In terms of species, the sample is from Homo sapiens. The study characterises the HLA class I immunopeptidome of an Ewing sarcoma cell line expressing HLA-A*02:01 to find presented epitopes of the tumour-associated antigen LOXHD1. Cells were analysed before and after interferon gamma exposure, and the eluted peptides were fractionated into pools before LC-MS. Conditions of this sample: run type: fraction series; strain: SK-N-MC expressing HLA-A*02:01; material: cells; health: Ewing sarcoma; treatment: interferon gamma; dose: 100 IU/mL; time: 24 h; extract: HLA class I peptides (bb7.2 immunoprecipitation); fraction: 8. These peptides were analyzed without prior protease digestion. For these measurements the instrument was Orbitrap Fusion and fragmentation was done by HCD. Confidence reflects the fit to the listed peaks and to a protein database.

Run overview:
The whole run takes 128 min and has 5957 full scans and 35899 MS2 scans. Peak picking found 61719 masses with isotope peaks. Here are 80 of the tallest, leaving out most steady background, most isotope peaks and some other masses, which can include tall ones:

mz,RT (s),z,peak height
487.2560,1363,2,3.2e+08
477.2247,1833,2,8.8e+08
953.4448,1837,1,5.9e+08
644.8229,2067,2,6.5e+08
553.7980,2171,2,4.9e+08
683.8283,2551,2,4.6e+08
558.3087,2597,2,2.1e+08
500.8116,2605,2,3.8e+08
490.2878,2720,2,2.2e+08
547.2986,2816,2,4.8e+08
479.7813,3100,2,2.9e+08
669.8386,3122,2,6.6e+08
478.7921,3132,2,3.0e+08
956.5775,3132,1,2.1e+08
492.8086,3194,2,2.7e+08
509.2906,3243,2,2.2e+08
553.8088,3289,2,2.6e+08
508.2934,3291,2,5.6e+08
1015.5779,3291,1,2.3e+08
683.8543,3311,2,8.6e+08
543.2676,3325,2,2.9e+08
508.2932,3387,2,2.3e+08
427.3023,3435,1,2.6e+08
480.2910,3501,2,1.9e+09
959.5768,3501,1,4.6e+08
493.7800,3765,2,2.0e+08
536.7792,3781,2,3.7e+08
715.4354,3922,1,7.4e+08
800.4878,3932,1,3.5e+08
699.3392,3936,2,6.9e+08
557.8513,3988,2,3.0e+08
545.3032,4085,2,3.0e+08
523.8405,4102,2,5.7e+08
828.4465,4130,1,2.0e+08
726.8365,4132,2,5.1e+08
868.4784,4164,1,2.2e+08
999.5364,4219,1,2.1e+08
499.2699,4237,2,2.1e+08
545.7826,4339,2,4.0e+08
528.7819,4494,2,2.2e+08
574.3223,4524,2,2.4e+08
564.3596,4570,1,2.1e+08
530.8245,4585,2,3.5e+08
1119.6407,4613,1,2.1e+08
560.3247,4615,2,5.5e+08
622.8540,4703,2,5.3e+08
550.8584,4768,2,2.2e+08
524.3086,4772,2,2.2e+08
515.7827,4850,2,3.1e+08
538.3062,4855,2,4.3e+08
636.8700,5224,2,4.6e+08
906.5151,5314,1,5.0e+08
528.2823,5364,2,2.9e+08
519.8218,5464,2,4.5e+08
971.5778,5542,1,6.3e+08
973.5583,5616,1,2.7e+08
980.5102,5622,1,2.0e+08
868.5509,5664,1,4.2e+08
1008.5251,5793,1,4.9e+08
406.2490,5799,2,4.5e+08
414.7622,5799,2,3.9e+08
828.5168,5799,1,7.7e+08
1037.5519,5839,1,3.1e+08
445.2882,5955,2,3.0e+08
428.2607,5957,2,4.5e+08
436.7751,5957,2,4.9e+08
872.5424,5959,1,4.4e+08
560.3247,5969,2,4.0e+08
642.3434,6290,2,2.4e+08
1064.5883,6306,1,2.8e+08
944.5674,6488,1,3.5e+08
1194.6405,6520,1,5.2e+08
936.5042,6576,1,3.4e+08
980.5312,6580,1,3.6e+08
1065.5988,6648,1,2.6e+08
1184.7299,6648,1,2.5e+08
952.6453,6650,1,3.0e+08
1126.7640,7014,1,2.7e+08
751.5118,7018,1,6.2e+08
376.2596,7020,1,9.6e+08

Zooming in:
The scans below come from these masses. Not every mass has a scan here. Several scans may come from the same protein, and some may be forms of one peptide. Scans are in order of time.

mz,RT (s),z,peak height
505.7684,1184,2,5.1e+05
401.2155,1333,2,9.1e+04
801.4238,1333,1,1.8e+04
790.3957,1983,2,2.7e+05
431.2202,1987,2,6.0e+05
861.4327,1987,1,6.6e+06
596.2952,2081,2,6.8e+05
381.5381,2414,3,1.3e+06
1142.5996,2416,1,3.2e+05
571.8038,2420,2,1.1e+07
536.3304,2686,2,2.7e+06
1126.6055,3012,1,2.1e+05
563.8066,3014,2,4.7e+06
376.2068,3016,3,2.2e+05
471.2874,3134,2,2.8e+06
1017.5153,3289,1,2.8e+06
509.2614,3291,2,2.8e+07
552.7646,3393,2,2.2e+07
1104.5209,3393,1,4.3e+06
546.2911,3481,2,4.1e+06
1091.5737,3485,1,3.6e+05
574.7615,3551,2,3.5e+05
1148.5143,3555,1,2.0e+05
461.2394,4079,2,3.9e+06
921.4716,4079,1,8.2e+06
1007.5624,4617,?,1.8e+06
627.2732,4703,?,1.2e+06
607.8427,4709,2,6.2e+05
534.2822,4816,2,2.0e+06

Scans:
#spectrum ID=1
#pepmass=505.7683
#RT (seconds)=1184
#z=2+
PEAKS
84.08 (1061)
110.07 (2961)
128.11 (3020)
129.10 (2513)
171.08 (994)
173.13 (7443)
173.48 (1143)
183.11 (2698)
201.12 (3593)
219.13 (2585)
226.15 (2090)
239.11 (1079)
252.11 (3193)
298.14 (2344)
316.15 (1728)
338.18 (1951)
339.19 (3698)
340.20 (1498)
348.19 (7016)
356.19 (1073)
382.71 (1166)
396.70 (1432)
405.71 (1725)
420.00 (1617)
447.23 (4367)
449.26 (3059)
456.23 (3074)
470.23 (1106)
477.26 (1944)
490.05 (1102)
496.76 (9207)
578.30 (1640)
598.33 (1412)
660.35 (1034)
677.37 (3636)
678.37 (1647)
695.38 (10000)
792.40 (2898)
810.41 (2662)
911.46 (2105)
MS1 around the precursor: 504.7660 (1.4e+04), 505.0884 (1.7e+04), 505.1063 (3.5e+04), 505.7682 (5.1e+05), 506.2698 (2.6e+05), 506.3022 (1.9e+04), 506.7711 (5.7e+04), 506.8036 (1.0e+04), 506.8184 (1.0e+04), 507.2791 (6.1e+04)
Assignments: 219.13 = y2 | 356.19 = y3 | 470.23 = y4 | 598.33 = y5 | 695.38 = y6 | 348.19 = y6^2+ | 810.41 = y7 | 405.71 = y7^2+ | 911.46 = y8 | 456.23 = y8^2+ | 201.12 = b2 | 316.15 = b3 | 792.40 = b7 | 396.70 = b7^2+ | 447.23 = b8^2+ | 338.18 = y3-H2O | 677.37 = y6-H2O | 339.19 = y6-H2O^2+ | 183.11 = b2-H2O | 298.14 = b3-H2O | 173.13 = a2 | 496.76 = parent-H2O^2+ | 226.15 = int PK | 239.11 = int HT | 252.11 = int NH | 340.20 = int PKN | 477.26 = int PKNH | 578.30 = int PKNHT | 84.08 = immonium K-NH3 | 110.07 = immonium H
Ranking:
1) VTDPKNHTV 99%

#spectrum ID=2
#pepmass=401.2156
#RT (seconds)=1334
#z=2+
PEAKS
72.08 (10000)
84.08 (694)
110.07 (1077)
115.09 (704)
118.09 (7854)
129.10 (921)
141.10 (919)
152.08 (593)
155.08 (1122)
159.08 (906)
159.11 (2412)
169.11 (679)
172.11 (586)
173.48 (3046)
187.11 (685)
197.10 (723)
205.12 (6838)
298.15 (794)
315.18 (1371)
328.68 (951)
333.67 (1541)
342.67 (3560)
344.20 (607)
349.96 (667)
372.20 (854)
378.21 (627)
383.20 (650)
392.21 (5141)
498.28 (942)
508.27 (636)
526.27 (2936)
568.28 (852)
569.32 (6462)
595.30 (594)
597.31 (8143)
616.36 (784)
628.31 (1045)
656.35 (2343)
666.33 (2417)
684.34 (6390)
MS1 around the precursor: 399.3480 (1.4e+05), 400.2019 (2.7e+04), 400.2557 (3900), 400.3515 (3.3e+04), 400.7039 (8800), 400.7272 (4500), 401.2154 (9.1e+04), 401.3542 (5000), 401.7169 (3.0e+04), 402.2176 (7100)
Assignments: 118.09 = y1 | 205.12 = y2 | 159.08 = b2 | 315.18 = b3 | 372.20 = b4 | 526.27 = b6 | 597.31 = b7 | 684.34 = b8 | 342.67 = b8^2+ | 187.11 = y2-H2O | 298.15 = b3-NH3 | 508.27 = b6-H2O | 666.33 = b8-H2O | 333.67 = b8-H2O^2+ | 344.20 = a4 | 498.28 = a6 | 569.32 = a7 | 656.35 = a8 | 392.21 = parent-H2O^2+ | 155.08 = int GP | 72.08 = immonium V
Ranking:
1) GTRGPGASV 95%

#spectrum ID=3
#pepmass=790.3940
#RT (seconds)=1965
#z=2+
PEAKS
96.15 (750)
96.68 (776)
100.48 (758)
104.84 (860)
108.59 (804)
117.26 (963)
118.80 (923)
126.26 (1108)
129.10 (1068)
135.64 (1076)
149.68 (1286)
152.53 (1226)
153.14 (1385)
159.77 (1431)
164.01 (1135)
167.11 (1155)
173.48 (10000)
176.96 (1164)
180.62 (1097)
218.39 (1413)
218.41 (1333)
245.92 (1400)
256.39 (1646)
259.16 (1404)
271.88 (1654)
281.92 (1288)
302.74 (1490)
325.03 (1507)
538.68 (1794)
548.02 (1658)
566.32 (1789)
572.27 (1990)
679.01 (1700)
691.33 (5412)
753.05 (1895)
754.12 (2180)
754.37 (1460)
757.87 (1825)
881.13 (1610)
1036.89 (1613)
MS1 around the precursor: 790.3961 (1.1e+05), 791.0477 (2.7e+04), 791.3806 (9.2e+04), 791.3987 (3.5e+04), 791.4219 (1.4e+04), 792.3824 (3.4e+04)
Assignments: none
Ranking: unidentified

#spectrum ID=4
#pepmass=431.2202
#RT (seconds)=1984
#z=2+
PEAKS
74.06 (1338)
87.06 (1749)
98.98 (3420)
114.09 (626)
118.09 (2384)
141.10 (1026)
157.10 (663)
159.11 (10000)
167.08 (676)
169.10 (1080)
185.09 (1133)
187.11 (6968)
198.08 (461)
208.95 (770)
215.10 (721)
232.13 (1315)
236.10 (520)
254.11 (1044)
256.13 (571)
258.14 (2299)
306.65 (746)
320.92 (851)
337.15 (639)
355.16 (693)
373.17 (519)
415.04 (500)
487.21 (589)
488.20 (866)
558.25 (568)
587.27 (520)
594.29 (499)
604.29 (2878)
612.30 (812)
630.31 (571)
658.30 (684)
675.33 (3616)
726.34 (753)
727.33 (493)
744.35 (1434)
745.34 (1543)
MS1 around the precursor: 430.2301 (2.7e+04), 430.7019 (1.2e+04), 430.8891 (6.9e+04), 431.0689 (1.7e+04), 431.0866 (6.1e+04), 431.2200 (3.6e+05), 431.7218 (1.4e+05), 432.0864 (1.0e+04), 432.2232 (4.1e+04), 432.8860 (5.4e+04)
Assignments: 118.09 = y1 | 232.13 = y2 | 604.29 = y6 | 675.33 = y7 | 187.11 = b2 | 258.14 = b3 | 630.31 = b7 | 744.35 = b8 | 215.10 = y2-NH3 | 587.27 = y6-NH3 | 658.30 = y7-NH3 | 169.10 = b2-H2O | 612.30 = b7-H2O | 726.34 = b8-H2O | 727.33 = b8-NH3 | 159.11 = a2 | 157.10 = int PS-CO | 167.08 = int PS-H2O | 185.09 = int PS | 256.13 = int APS | 373.17 = int PSST | 487.21 = int PSSTN | 74.06 = immonium T | 87.06 = immonium N
Ranking:
1) SVAPSSTNV 99%

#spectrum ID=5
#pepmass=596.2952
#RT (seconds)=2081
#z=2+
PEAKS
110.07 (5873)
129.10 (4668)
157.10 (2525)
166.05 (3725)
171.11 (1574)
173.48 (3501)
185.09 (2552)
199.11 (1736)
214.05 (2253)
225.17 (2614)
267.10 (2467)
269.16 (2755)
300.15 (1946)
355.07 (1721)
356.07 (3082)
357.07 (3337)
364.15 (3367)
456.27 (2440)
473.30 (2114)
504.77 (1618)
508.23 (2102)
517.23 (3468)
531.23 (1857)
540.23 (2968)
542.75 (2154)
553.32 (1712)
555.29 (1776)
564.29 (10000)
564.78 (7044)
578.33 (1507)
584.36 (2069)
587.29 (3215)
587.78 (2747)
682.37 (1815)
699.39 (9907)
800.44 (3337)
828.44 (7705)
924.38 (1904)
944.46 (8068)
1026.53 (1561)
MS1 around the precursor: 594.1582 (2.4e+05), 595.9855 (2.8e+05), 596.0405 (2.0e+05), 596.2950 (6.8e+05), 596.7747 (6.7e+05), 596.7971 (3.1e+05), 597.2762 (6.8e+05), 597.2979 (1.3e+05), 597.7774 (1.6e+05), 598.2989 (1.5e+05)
Assignments: 166.05 = y1 | 267.10 = y2 | 364.15 = y3 | 456.27 = b3 | 584.36 = b4 | 699.39 = b5 | 828.44 = b6 | 1026.53 = b8 | 300.15 = y3-CH4SO | 682.37 = b5-NH3 | 504.77 = b8-H2O^2+ | 800.44 = a6 | 564.29 = parent-CH4SO^2+ | 587.29 = parent-H2O^2+ | 587.78 = parent-NH3^2+
Ranking:
1) RLWKDEPTM[Oxidation] 99%

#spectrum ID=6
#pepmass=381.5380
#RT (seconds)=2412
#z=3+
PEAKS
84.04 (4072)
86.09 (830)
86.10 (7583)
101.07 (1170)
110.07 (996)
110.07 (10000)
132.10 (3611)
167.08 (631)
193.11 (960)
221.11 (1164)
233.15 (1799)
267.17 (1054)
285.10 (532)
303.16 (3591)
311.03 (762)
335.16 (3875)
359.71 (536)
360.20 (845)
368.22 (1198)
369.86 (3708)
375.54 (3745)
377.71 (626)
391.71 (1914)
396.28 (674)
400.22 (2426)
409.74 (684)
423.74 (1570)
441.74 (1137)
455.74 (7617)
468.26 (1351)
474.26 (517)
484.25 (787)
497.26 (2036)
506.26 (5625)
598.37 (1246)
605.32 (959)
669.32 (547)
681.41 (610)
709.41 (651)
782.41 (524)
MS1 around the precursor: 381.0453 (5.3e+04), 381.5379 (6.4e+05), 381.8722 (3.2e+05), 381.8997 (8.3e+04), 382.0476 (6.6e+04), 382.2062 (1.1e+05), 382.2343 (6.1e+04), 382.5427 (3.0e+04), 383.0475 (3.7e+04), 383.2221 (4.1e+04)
Assignments: 132.10 = y1 | 233.15 = y2 | 285.10 = b2 | 669.32 = b5 | 335.16 = b5^2+ | 782.41 = b6 | 391.71 = b6^2+ | 455.74 = b7^2+ | 506.26 = b8^2+ | 221.11 = b2-CH4SO | 605.32 = b5-CH4SO | 497.26 = b8-H2O^2+ | 375.54 = parent-H2O^3+ | 84.04 = immonium Q-NH3 | 86.10 = immonium L/I | 101.07 = immonium Q | 110.07 = immonium H
Ranking:
1) HM[Oxidation]IRDIQTL 98%

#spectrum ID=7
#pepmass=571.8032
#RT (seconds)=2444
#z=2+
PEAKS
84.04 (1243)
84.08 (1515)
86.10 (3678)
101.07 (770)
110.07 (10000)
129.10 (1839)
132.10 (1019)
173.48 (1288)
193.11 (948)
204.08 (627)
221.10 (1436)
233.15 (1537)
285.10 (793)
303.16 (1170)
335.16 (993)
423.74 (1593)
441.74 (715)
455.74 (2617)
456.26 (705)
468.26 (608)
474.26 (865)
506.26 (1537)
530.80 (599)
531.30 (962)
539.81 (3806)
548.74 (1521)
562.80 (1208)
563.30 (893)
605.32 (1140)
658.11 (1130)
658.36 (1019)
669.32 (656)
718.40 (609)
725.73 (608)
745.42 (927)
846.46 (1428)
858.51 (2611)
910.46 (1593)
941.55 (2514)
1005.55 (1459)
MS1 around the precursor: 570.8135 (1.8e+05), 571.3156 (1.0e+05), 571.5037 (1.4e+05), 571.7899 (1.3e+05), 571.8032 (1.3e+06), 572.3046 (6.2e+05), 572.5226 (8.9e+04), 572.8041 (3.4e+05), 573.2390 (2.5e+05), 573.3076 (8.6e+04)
The same neutral mass as scan 6, in a different charge state. The peaks in common include that scan's b2, b5, b5^2+, b7^2+, b8^2+, y1 and y2.
Assignments: 132.10 = y1 | 233.15 = y2 | 745.42 = y6 | 858.51 = y7 | 1005.55 = y8 | 285.10 = b2 | 669.32 = b5 | 335.16 = b5^2+ | 910.46 = b7 | 455.74 = b7^2+ | 506.26 = b8^2+ | 941.55 = y8-CH4SO | 221.10 = b2-CH4SO | 605.32 = b5-CH4SO | 718.40 = b6-CH4SO | 846.46 = b7-CH4SO | 539.81 = parent-CH4SO^2+ | 562.80 = parent-H2O^2+ | 563.30 = parent-NH3^2+ | 84.04 = immonium Q-NH3 | 86.10 = immonium L/I | 101.07 = immonium Q | 110.07 = immonium H
Ranking:
1) HM[Oxidation]IRDIQTL 99%

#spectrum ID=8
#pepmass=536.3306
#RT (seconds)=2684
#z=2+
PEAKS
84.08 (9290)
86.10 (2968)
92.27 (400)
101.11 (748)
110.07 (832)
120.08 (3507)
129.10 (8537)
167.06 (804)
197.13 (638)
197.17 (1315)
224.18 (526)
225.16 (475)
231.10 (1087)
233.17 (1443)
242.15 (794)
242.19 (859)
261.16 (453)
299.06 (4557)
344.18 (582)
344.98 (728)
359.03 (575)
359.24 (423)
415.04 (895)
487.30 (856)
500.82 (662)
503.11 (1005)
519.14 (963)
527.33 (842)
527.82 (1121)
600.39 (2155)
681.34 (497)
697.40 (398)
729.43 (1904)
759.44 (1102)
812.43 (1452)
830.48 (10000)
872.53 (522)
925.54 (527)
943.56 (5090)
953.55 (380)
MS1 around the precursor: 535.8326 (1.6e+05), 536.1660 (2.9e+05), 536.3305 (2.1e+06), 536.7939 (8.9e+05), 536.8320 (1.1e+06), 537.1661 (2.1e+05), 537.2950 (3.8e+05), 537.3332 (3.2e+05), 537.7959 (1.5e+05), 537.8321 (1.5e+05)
Assignments: 359.24 = y3 | 487.30 = y4 | 600.39 = y5 | 729.43 = y6 | 830.48 = y7 | 943.56 = y8 | 242.19 = b2 | 224.18 = b2-H2O | 225.16 = b2-NH3 | 101.11 = a1 | 527.33 = parent-H2O^2+ | 527.82 = parent-NH3^2+ | 344.18 = int LTE | 84.08 = immonium K-NH3 | 86.10 = immonium L/I
Ranking:
1) KLTELQLRA 99%

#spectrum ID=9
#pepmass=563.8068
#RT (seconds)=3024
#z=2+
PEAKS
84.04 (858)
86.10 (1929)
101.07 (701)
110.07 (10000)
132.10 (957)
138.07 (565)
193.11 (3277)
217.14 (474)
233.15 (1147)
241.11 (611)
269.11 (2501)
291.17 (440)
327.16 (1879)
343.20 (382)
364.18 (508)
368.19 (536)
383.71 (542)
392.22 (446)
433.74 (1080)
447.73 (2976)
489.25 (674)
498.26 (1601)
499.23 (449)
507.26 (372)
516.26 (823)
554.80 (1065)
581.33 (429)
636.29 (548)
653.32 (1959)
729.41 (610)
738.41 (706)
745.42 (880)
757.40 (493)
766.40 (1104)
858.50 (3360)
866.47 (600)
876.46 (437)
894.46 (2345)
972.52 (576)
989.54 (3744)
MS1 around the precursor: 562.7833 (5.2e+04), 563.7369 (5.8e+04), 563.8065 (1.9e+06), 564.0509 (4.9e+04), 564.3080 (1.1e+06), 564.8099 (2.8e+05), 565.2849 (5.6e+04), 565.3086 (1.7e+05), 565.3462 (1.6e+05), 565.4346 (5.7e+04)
Against scan 7, this peptide measures about 15.99 Da lighter. Shared peaks include scan 7's y1, y2, y6 and y7. Moved by the same mass, divided by the ion's charge: that scan's b2 to 269.11, b5 to 653.32, b5^2+ to 327.16, b7 to 894.46, b7^2+ to 447.73.
Assignments: 132.10 = y1 | 233.15 = y2 | 745.42 = y6 | 858.50 = y7 | 989.54 = y8 | 269.11 = b2 | 653.32 = b5 | 327.16 = b5^2+ | 766.40 = b6 | 383.71 = b6^2+ | 894.46 = b7 | 447.73 = b7^2+ | 498.26 = b8^2+ | 343.20 = y3-H2O | 972.52 = y8-NH3 | 364.18 = b3-H2O | 636.29 = b5-NH3 | 489.25 = b8-H2O^2+ | 241.11 = a2 | 738.41 = a6 | 866.47 = a7 | 554.80 = parent-H2O^2+ | 516.26 = int MIRD | 84.04 = immonium Q-NH3 | 86.10 = immonium L/I | 101.07 = immonium Q | 110.07 = immonium H
Ranking:
1) HMIRDIQTL 99%

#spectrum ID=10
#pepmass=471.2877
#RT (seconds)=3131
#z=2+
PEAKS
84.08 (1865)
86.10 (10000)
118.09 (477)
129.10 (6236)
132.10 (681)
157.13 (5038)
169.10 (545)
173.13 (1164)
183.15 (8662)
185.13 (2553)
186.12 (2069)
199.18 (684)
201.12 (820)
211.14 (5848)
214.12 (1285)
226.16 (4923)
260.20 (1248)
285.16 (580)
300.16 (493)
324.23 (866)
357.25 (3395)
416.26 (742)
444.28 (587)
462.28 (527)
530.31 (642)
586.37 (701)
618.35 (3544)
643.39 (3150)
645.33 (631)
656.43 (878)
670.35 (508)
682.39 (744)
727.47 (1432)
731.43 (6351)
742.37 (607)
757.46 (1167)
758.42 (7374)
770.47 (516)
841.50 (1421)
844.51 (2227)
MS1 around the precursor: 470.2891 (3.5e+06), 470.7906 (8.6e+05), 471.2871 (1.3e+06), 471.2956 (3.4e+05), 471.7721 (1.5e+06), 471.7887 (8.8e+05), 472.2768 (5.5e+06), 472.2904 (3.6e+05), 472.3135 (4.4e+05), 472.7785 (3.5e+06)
Assignments: 132.10 = y1 | 260.20 = y2 | 357.25 = y3 | 444.28 = y4 | 618.35 = y6 | 731.43 = y7 | 844.51 = y8 | 211.14 = b2 | 324.23 = b3 | 183.15 = a2 | 462.28 = parent-H2O^2+ | 173.13 = int IS-CO | 201.12 = int IS | 226.16 = int PK | 84.08 = immonium K-NH3 | 86.10 = immonium L/I
Ranking:
1) PLISSSPKL 99%
Likely co-fragmented peptide: ALDGGLQRL [z=2] - 185.13 = b2 | 300.16 = b3 | 416.26 = y3 | 586.37 = y5 | 643.39 = y6 | 758.42 = y7

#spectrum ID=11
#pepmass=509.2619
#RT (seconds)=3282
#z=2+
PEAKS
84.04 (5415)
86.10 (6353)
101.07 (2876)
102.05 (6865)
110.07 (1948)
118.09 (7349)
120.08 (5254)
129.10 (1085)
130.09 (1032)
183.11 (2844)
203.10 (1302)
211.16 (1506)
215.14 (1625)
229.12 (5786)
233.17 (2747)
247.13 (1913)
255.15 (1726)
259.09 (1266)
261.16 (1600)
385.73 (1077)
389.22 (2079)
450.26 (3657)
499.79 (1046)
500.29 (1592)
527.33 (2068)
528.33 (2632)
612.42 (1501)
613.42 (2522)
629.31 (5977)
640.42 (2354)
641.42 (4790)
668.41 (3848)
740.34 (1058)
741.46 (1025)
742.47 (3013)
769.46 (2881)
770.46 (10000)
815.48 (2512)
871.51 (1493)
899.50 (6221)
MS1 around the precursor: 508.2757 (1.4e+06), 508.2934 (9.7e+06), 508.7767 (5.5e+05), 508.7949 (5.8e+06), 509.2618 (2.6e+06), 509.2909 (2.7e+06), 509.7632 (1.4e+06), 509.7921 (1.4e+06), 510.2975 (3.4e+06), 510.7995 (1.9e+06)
Assignments: 118.09 = y1 | 255.15 = y2 | 629.31 = y6 | 261.16 = b2 | 389.22 = b3 | 740.34 = y7-NH3 | 233.17 = a2 | 84.04 = immonium Q-NH3 | 86.10 = immonium L/I | 101.07 = immonium Q | 110.07 = immonium H | 120.08 = immonium F
Ranking:
1) FLQPGGYHV 98%

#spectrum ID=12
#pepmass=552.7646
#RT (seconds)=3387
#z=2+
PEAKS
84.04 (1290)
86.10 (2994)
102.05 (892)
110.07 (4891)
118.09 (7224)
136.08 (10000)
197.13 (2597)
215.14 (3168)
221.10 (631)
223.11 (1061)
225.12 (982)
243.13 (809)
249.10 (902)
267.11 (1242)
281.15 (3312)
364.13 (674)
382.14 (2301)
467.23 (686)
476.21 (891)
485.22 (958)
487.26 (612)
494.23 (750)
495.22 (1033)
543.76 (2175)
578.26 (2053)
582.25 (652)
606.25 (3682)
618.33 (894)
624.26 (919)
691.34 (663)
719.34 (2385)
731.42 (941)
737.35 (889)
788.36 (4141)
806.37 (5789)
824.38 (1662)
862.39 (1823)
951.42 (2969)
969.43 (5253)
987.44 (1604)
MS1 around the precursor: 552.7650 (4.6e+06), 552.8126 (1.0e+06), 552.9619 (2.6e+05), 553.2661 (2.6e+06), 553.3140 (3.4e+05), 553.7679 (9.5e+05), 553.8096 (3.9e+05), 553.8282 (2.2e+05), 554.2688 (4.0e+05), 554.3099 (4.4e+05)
Assignments: 118.09 = y1 | 281.15 = y2 | 862.39 = y7 | 243.13 = b2 | 624.26 = b5 | 737.35 = b6 | 824.38 = b7 | 987.44 = b8 | 494.23 = b8^2+ | 225.12 = b2-H2O | 606.25 = b5-H2O | 719.34 = b6-H2O | 806.37 = b7-H2O | 969.43 = b8-H2O | 485.22 = b8-H2O^2+ | 102.05 = a1 | 215.14 = a2 | 543.76 = parent-H2O^2+ | 249.10 = int EH-H2O | 267.11 = int EH | 364.13 = int DEH-H2O | 382.14 = int DEH | 467.23 = int EHIS | 495.22 = int LDEH | 84.04 = immonium E-H2O | 86.10 = immonium L/I | 110.07 = immonium H | 136.08 = immonium Y
Ranking:
1) ELDEHISYV 99%

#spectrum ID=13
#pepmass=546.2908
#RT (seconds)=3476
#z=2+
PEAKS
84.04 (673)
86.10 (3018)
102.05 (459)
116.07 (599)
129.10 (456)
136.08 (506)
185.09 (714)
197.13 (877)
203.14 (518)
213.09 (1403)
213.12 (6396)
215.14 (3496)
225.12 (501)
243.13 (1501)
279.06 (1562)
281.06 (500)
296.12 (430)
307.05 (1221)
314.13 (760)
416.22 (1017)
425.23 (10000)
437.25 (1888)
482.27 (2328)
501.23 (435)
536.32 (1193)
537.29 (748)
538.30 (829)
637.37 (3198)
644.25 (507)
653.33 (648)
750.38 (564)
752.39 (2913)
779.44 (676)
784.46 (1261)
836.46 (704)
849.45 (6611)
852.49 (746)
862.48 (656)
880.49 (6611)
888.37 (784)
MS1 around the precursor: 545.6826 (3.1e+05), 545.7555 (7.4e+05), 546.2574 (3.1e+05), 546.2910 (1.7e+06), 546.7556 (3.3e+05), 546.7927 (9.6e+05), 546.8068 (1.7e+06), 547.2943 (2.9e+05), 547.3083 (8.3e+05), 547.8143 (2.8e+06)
Assignments: 437.25 = y3 | 536.32 = y4 | 637.37 = y5 | 752.39 = y6 | 849.45 = y7 | 425.23 = y7^2+ | 243.13 = b2 | 416.22 = y7-H2O^2+ | 225.12 = b2-H2O | 102.05 = a1 | 215.14 = a2 | 537.29 = parent-H2O^2+ | 185.09 = int PD-CO | 213.09 = int PD | 296.12 = int PDT-H2O | 314.13 = int PDT | 84.04 = immonium E-H2O | 86.10 = immonium L/I | 136.08 = immonium Y
Ranking:
1) ELPDTVYRV 99%

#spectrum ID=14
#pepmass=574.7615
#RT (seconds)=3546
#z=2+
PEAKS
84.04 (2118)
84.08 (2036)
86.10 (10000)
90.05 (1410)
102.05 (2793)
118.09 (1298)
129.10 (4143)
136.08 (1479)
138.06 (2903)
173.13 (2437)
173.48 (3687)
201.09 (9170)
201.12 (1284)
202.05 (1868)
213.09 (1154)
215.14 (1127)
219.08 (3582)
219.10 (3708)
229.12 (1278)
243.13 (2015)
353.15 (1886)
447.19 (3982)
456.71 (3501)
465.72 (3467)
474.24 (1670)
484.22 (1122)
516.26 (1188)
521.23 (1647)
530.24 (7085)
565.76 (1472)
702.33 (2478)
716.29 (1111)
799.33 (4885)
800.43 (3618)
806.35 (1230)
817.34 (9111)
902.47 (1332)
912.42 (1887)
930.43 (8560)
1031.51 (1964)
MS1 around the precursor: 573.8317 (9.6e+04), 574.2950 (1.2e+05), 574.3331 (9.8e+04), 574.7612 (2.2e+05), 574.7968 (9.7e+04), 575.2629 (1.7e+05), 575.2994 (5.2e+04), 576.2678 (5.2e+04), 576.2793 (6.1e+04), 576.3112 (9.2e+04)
Assignments: 90.05 = y1 | 219.10 = y2 | 702.33 = y7 | 219.08 = b2 | 447.19 = b4 | 716.29 = b7 | 817.34 = b8 | 930.43 = b9 | 201.09 = y2-H2O | 799.33 = b8-H2O | 912.42 = b9-H2O | 565.76 = parent-H2O^2+ | 201.12 = int ID-CO | 213.09 = int DP | 215.14 = int TL | 229.12 = int ID | 243.13 = int LE | 84.04 = immonium E-H2O | 86.10 = immonium L/I | 102.05 = immonium E
Ranking:
1) AM[Oxidation]IDPDGTLEA 99%

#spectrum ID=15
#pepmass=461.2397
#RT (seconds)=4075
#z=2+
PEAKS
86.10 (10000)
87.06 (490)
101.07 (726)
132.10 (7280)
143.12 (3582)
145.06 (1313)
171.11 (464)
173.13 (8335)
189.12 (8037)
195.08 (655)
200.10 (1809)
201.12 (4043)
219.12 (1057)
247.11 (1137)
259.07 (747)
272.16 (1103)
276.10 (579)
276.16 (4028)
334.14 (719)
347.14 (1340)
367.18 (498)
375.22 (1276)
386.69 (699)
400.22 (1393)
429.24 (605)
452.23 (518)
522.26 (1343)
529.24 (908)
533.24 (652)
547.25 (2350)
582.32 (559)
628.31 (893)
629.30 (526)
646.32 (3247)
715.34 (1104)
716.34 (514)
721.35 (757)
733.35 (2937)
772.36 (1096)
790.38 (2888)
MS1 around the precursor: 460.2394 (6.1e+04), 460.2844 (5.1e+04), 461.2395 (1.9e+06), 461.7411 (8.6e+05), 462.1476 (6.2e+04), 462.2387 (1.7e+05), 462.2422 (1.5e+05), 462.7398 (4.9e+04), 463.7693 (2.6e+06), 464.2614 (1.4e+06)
Assignments: 132.10 = y1 | 189.12 = y2 | 276.16 = y3 | 375.22 = y4 | 522.26 = y5 | 721.35 = y7 | 201.12 = b2 | 272.16 = b3 | 400.22 = b4 | 547.25 = b5 | 646.32 = b6 | 733.35 = b7 | 790.38 = b8 | 171.11 = y2-H2O | 529.24 = b5-H2O | 582.32 = b6-CH4SO | 628.31 = b6-H2O | 629.30 = b6-NH3 | 715.34 = b7-H2O | 772.36 = b8-H2O | 173.13 = a2 | 429.24 = parent-CH4SO^2+ | 452.23 = parent-H2O^2+ | 145.06 = int SG | 200.10 = int AQ | 219.12 = int M[Oxidation]V-CO | 247.11 = int M[Oxidation]V | 276.10 = int QM[Oxidation] | 334.14 = int M[Oxidation]VS | 347.14 = int AQM[Oxidation] | 86.10 = immonium L/I | 101.07 = immonium Q
Ranking:
1) SLAQM[Oxidation]VSGL 99%

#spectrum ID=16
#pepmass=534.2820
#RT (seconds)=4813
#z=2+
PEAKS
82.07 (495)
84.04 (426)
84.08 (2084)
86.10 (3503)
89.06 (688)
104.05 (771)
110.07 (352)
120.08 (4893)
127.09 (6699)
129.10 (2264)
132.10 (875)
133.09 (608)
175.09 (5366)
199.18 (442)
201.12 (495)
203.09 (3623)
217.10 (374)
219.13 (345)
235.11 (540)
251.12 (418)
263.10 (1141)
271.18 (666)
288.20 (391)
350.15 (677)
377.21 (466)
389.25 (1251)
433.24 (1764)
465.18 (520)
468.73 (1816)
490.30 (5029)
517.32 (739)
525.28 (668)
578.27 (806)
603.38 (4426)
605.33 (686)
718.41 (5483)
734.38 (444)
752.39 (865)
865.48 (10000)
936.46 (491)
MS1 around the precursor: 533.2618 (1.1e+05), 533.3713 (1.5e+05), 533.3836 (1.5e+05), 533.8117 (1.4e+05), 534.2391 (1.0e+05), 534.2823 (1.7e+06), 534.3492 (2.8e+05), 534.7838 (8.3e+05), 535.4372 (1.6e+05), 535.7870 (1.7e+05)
Assignments: 132.10 = y1 | 288.20 = y2 | 389.25 = y3 | 490.30 = y4 | 603.38 = y5 | 718.41 = y6 | 865.48 = y7 | 433.24 = y7^2+ | 203.09 = b2 | 350.15 = b3 | 465.18 = b4 | 578.27 = b5 | 936.46 = b8 | 468.73 = b8^2+ | 271.18 = y2-NH3 | 175.09 = a2 | 525.28 = parent-H2O^2+ | 235.11 = int FD-CO | 263.10 = int FD | 86.10 = immonium L/I | 104.05 = immonium M | 120.08 = immonium F
Ranking:
1) AMFDLTTRL 99%

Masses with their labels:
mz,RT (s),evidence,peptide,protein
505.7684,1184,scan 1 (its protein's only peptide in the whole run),VTDPKNHTV,MTMR12 (rests on one peptide)
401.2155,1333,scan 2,GTRGPGASV,BAG6
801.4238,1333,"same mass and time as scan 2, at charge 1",GTRGPGASV,BAG6
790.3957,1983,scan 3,no label,-
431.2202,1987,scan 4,SVAPSSTNV,BAG6
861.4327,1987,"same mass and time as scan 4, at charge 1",SVAPSSTNV,BAG6
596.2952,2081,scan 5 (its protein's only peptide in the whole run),RLWKDEPTM[Oxidation],RAB3IP (rests on one peptide)
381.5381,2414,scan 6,HM[Oxidation]IRDIQTL,BAG6
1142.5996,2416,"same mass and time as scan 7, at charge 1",HM[Oxidation]IRDIQTL,BAG6
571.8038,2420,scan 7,HM[Oxidation]IRDIQTL,BAG6
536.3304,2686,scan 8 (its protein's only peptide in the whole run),KLTELQLRA,TMED4 (rests on one peptide)
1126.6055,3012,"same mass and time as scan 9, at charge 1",HMIRDIQTL,BAG6
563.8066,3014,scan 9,HMIRDIQTL,BAG6
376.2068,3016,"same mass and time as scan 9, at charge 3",HMIRDIQTL,BAG6
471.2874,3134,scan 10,PLISSSPKL,EXOC5
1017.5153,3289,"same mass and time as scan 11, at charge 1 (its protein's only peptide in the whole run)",FLQPGGYHV,SQLE (rests on one peptide)
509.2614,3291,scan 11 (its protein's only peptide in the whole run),FLQPGGYHV,SQLE (rests on one peptide)
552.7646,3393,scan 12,ELDEHISYV,EXOC5
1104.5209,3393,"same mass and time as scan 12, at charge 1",ELDEHISYV,EXOC5
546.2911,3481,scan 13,ELPDTVYRV,HUWE1
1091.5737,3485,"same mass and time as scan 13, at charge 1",ELPDTVYRV,HUWE1
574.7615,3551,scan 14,AM[Oxidation]IDPDGTLEA,CEP170 (or a close relative)
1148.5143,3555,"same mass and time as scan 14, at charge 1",AM[Oxidation]IDPDGTLEA,CEP170 (or a close relative)
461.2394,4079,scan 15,SLAQM[Oxidation]VSGL,BAG6
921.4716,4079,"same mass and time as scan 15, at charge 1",SLAQM[Oxidation]VSGL,BAG6
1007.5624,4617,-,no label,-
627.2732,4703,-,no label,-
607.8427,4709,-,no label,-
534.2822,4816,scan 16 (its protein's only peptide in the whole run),AMFDLTTRL,USP38 (rests on one peptide)

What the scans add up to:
- Scans 2, 4, 6, 7, 9 and 15: 4 peptides of Large proline-rich protein BAG6 (BAG6, P46379). These scans cover residues 116-124, 171-179, 412-420 and 536-544 of its 1132 residues.
- Scans 10 and 12: 2 peptides of Exocyst complex component 5 (EXOC5, O00471). These scans cover residues 98-106 and 506-514 of its 708 residues.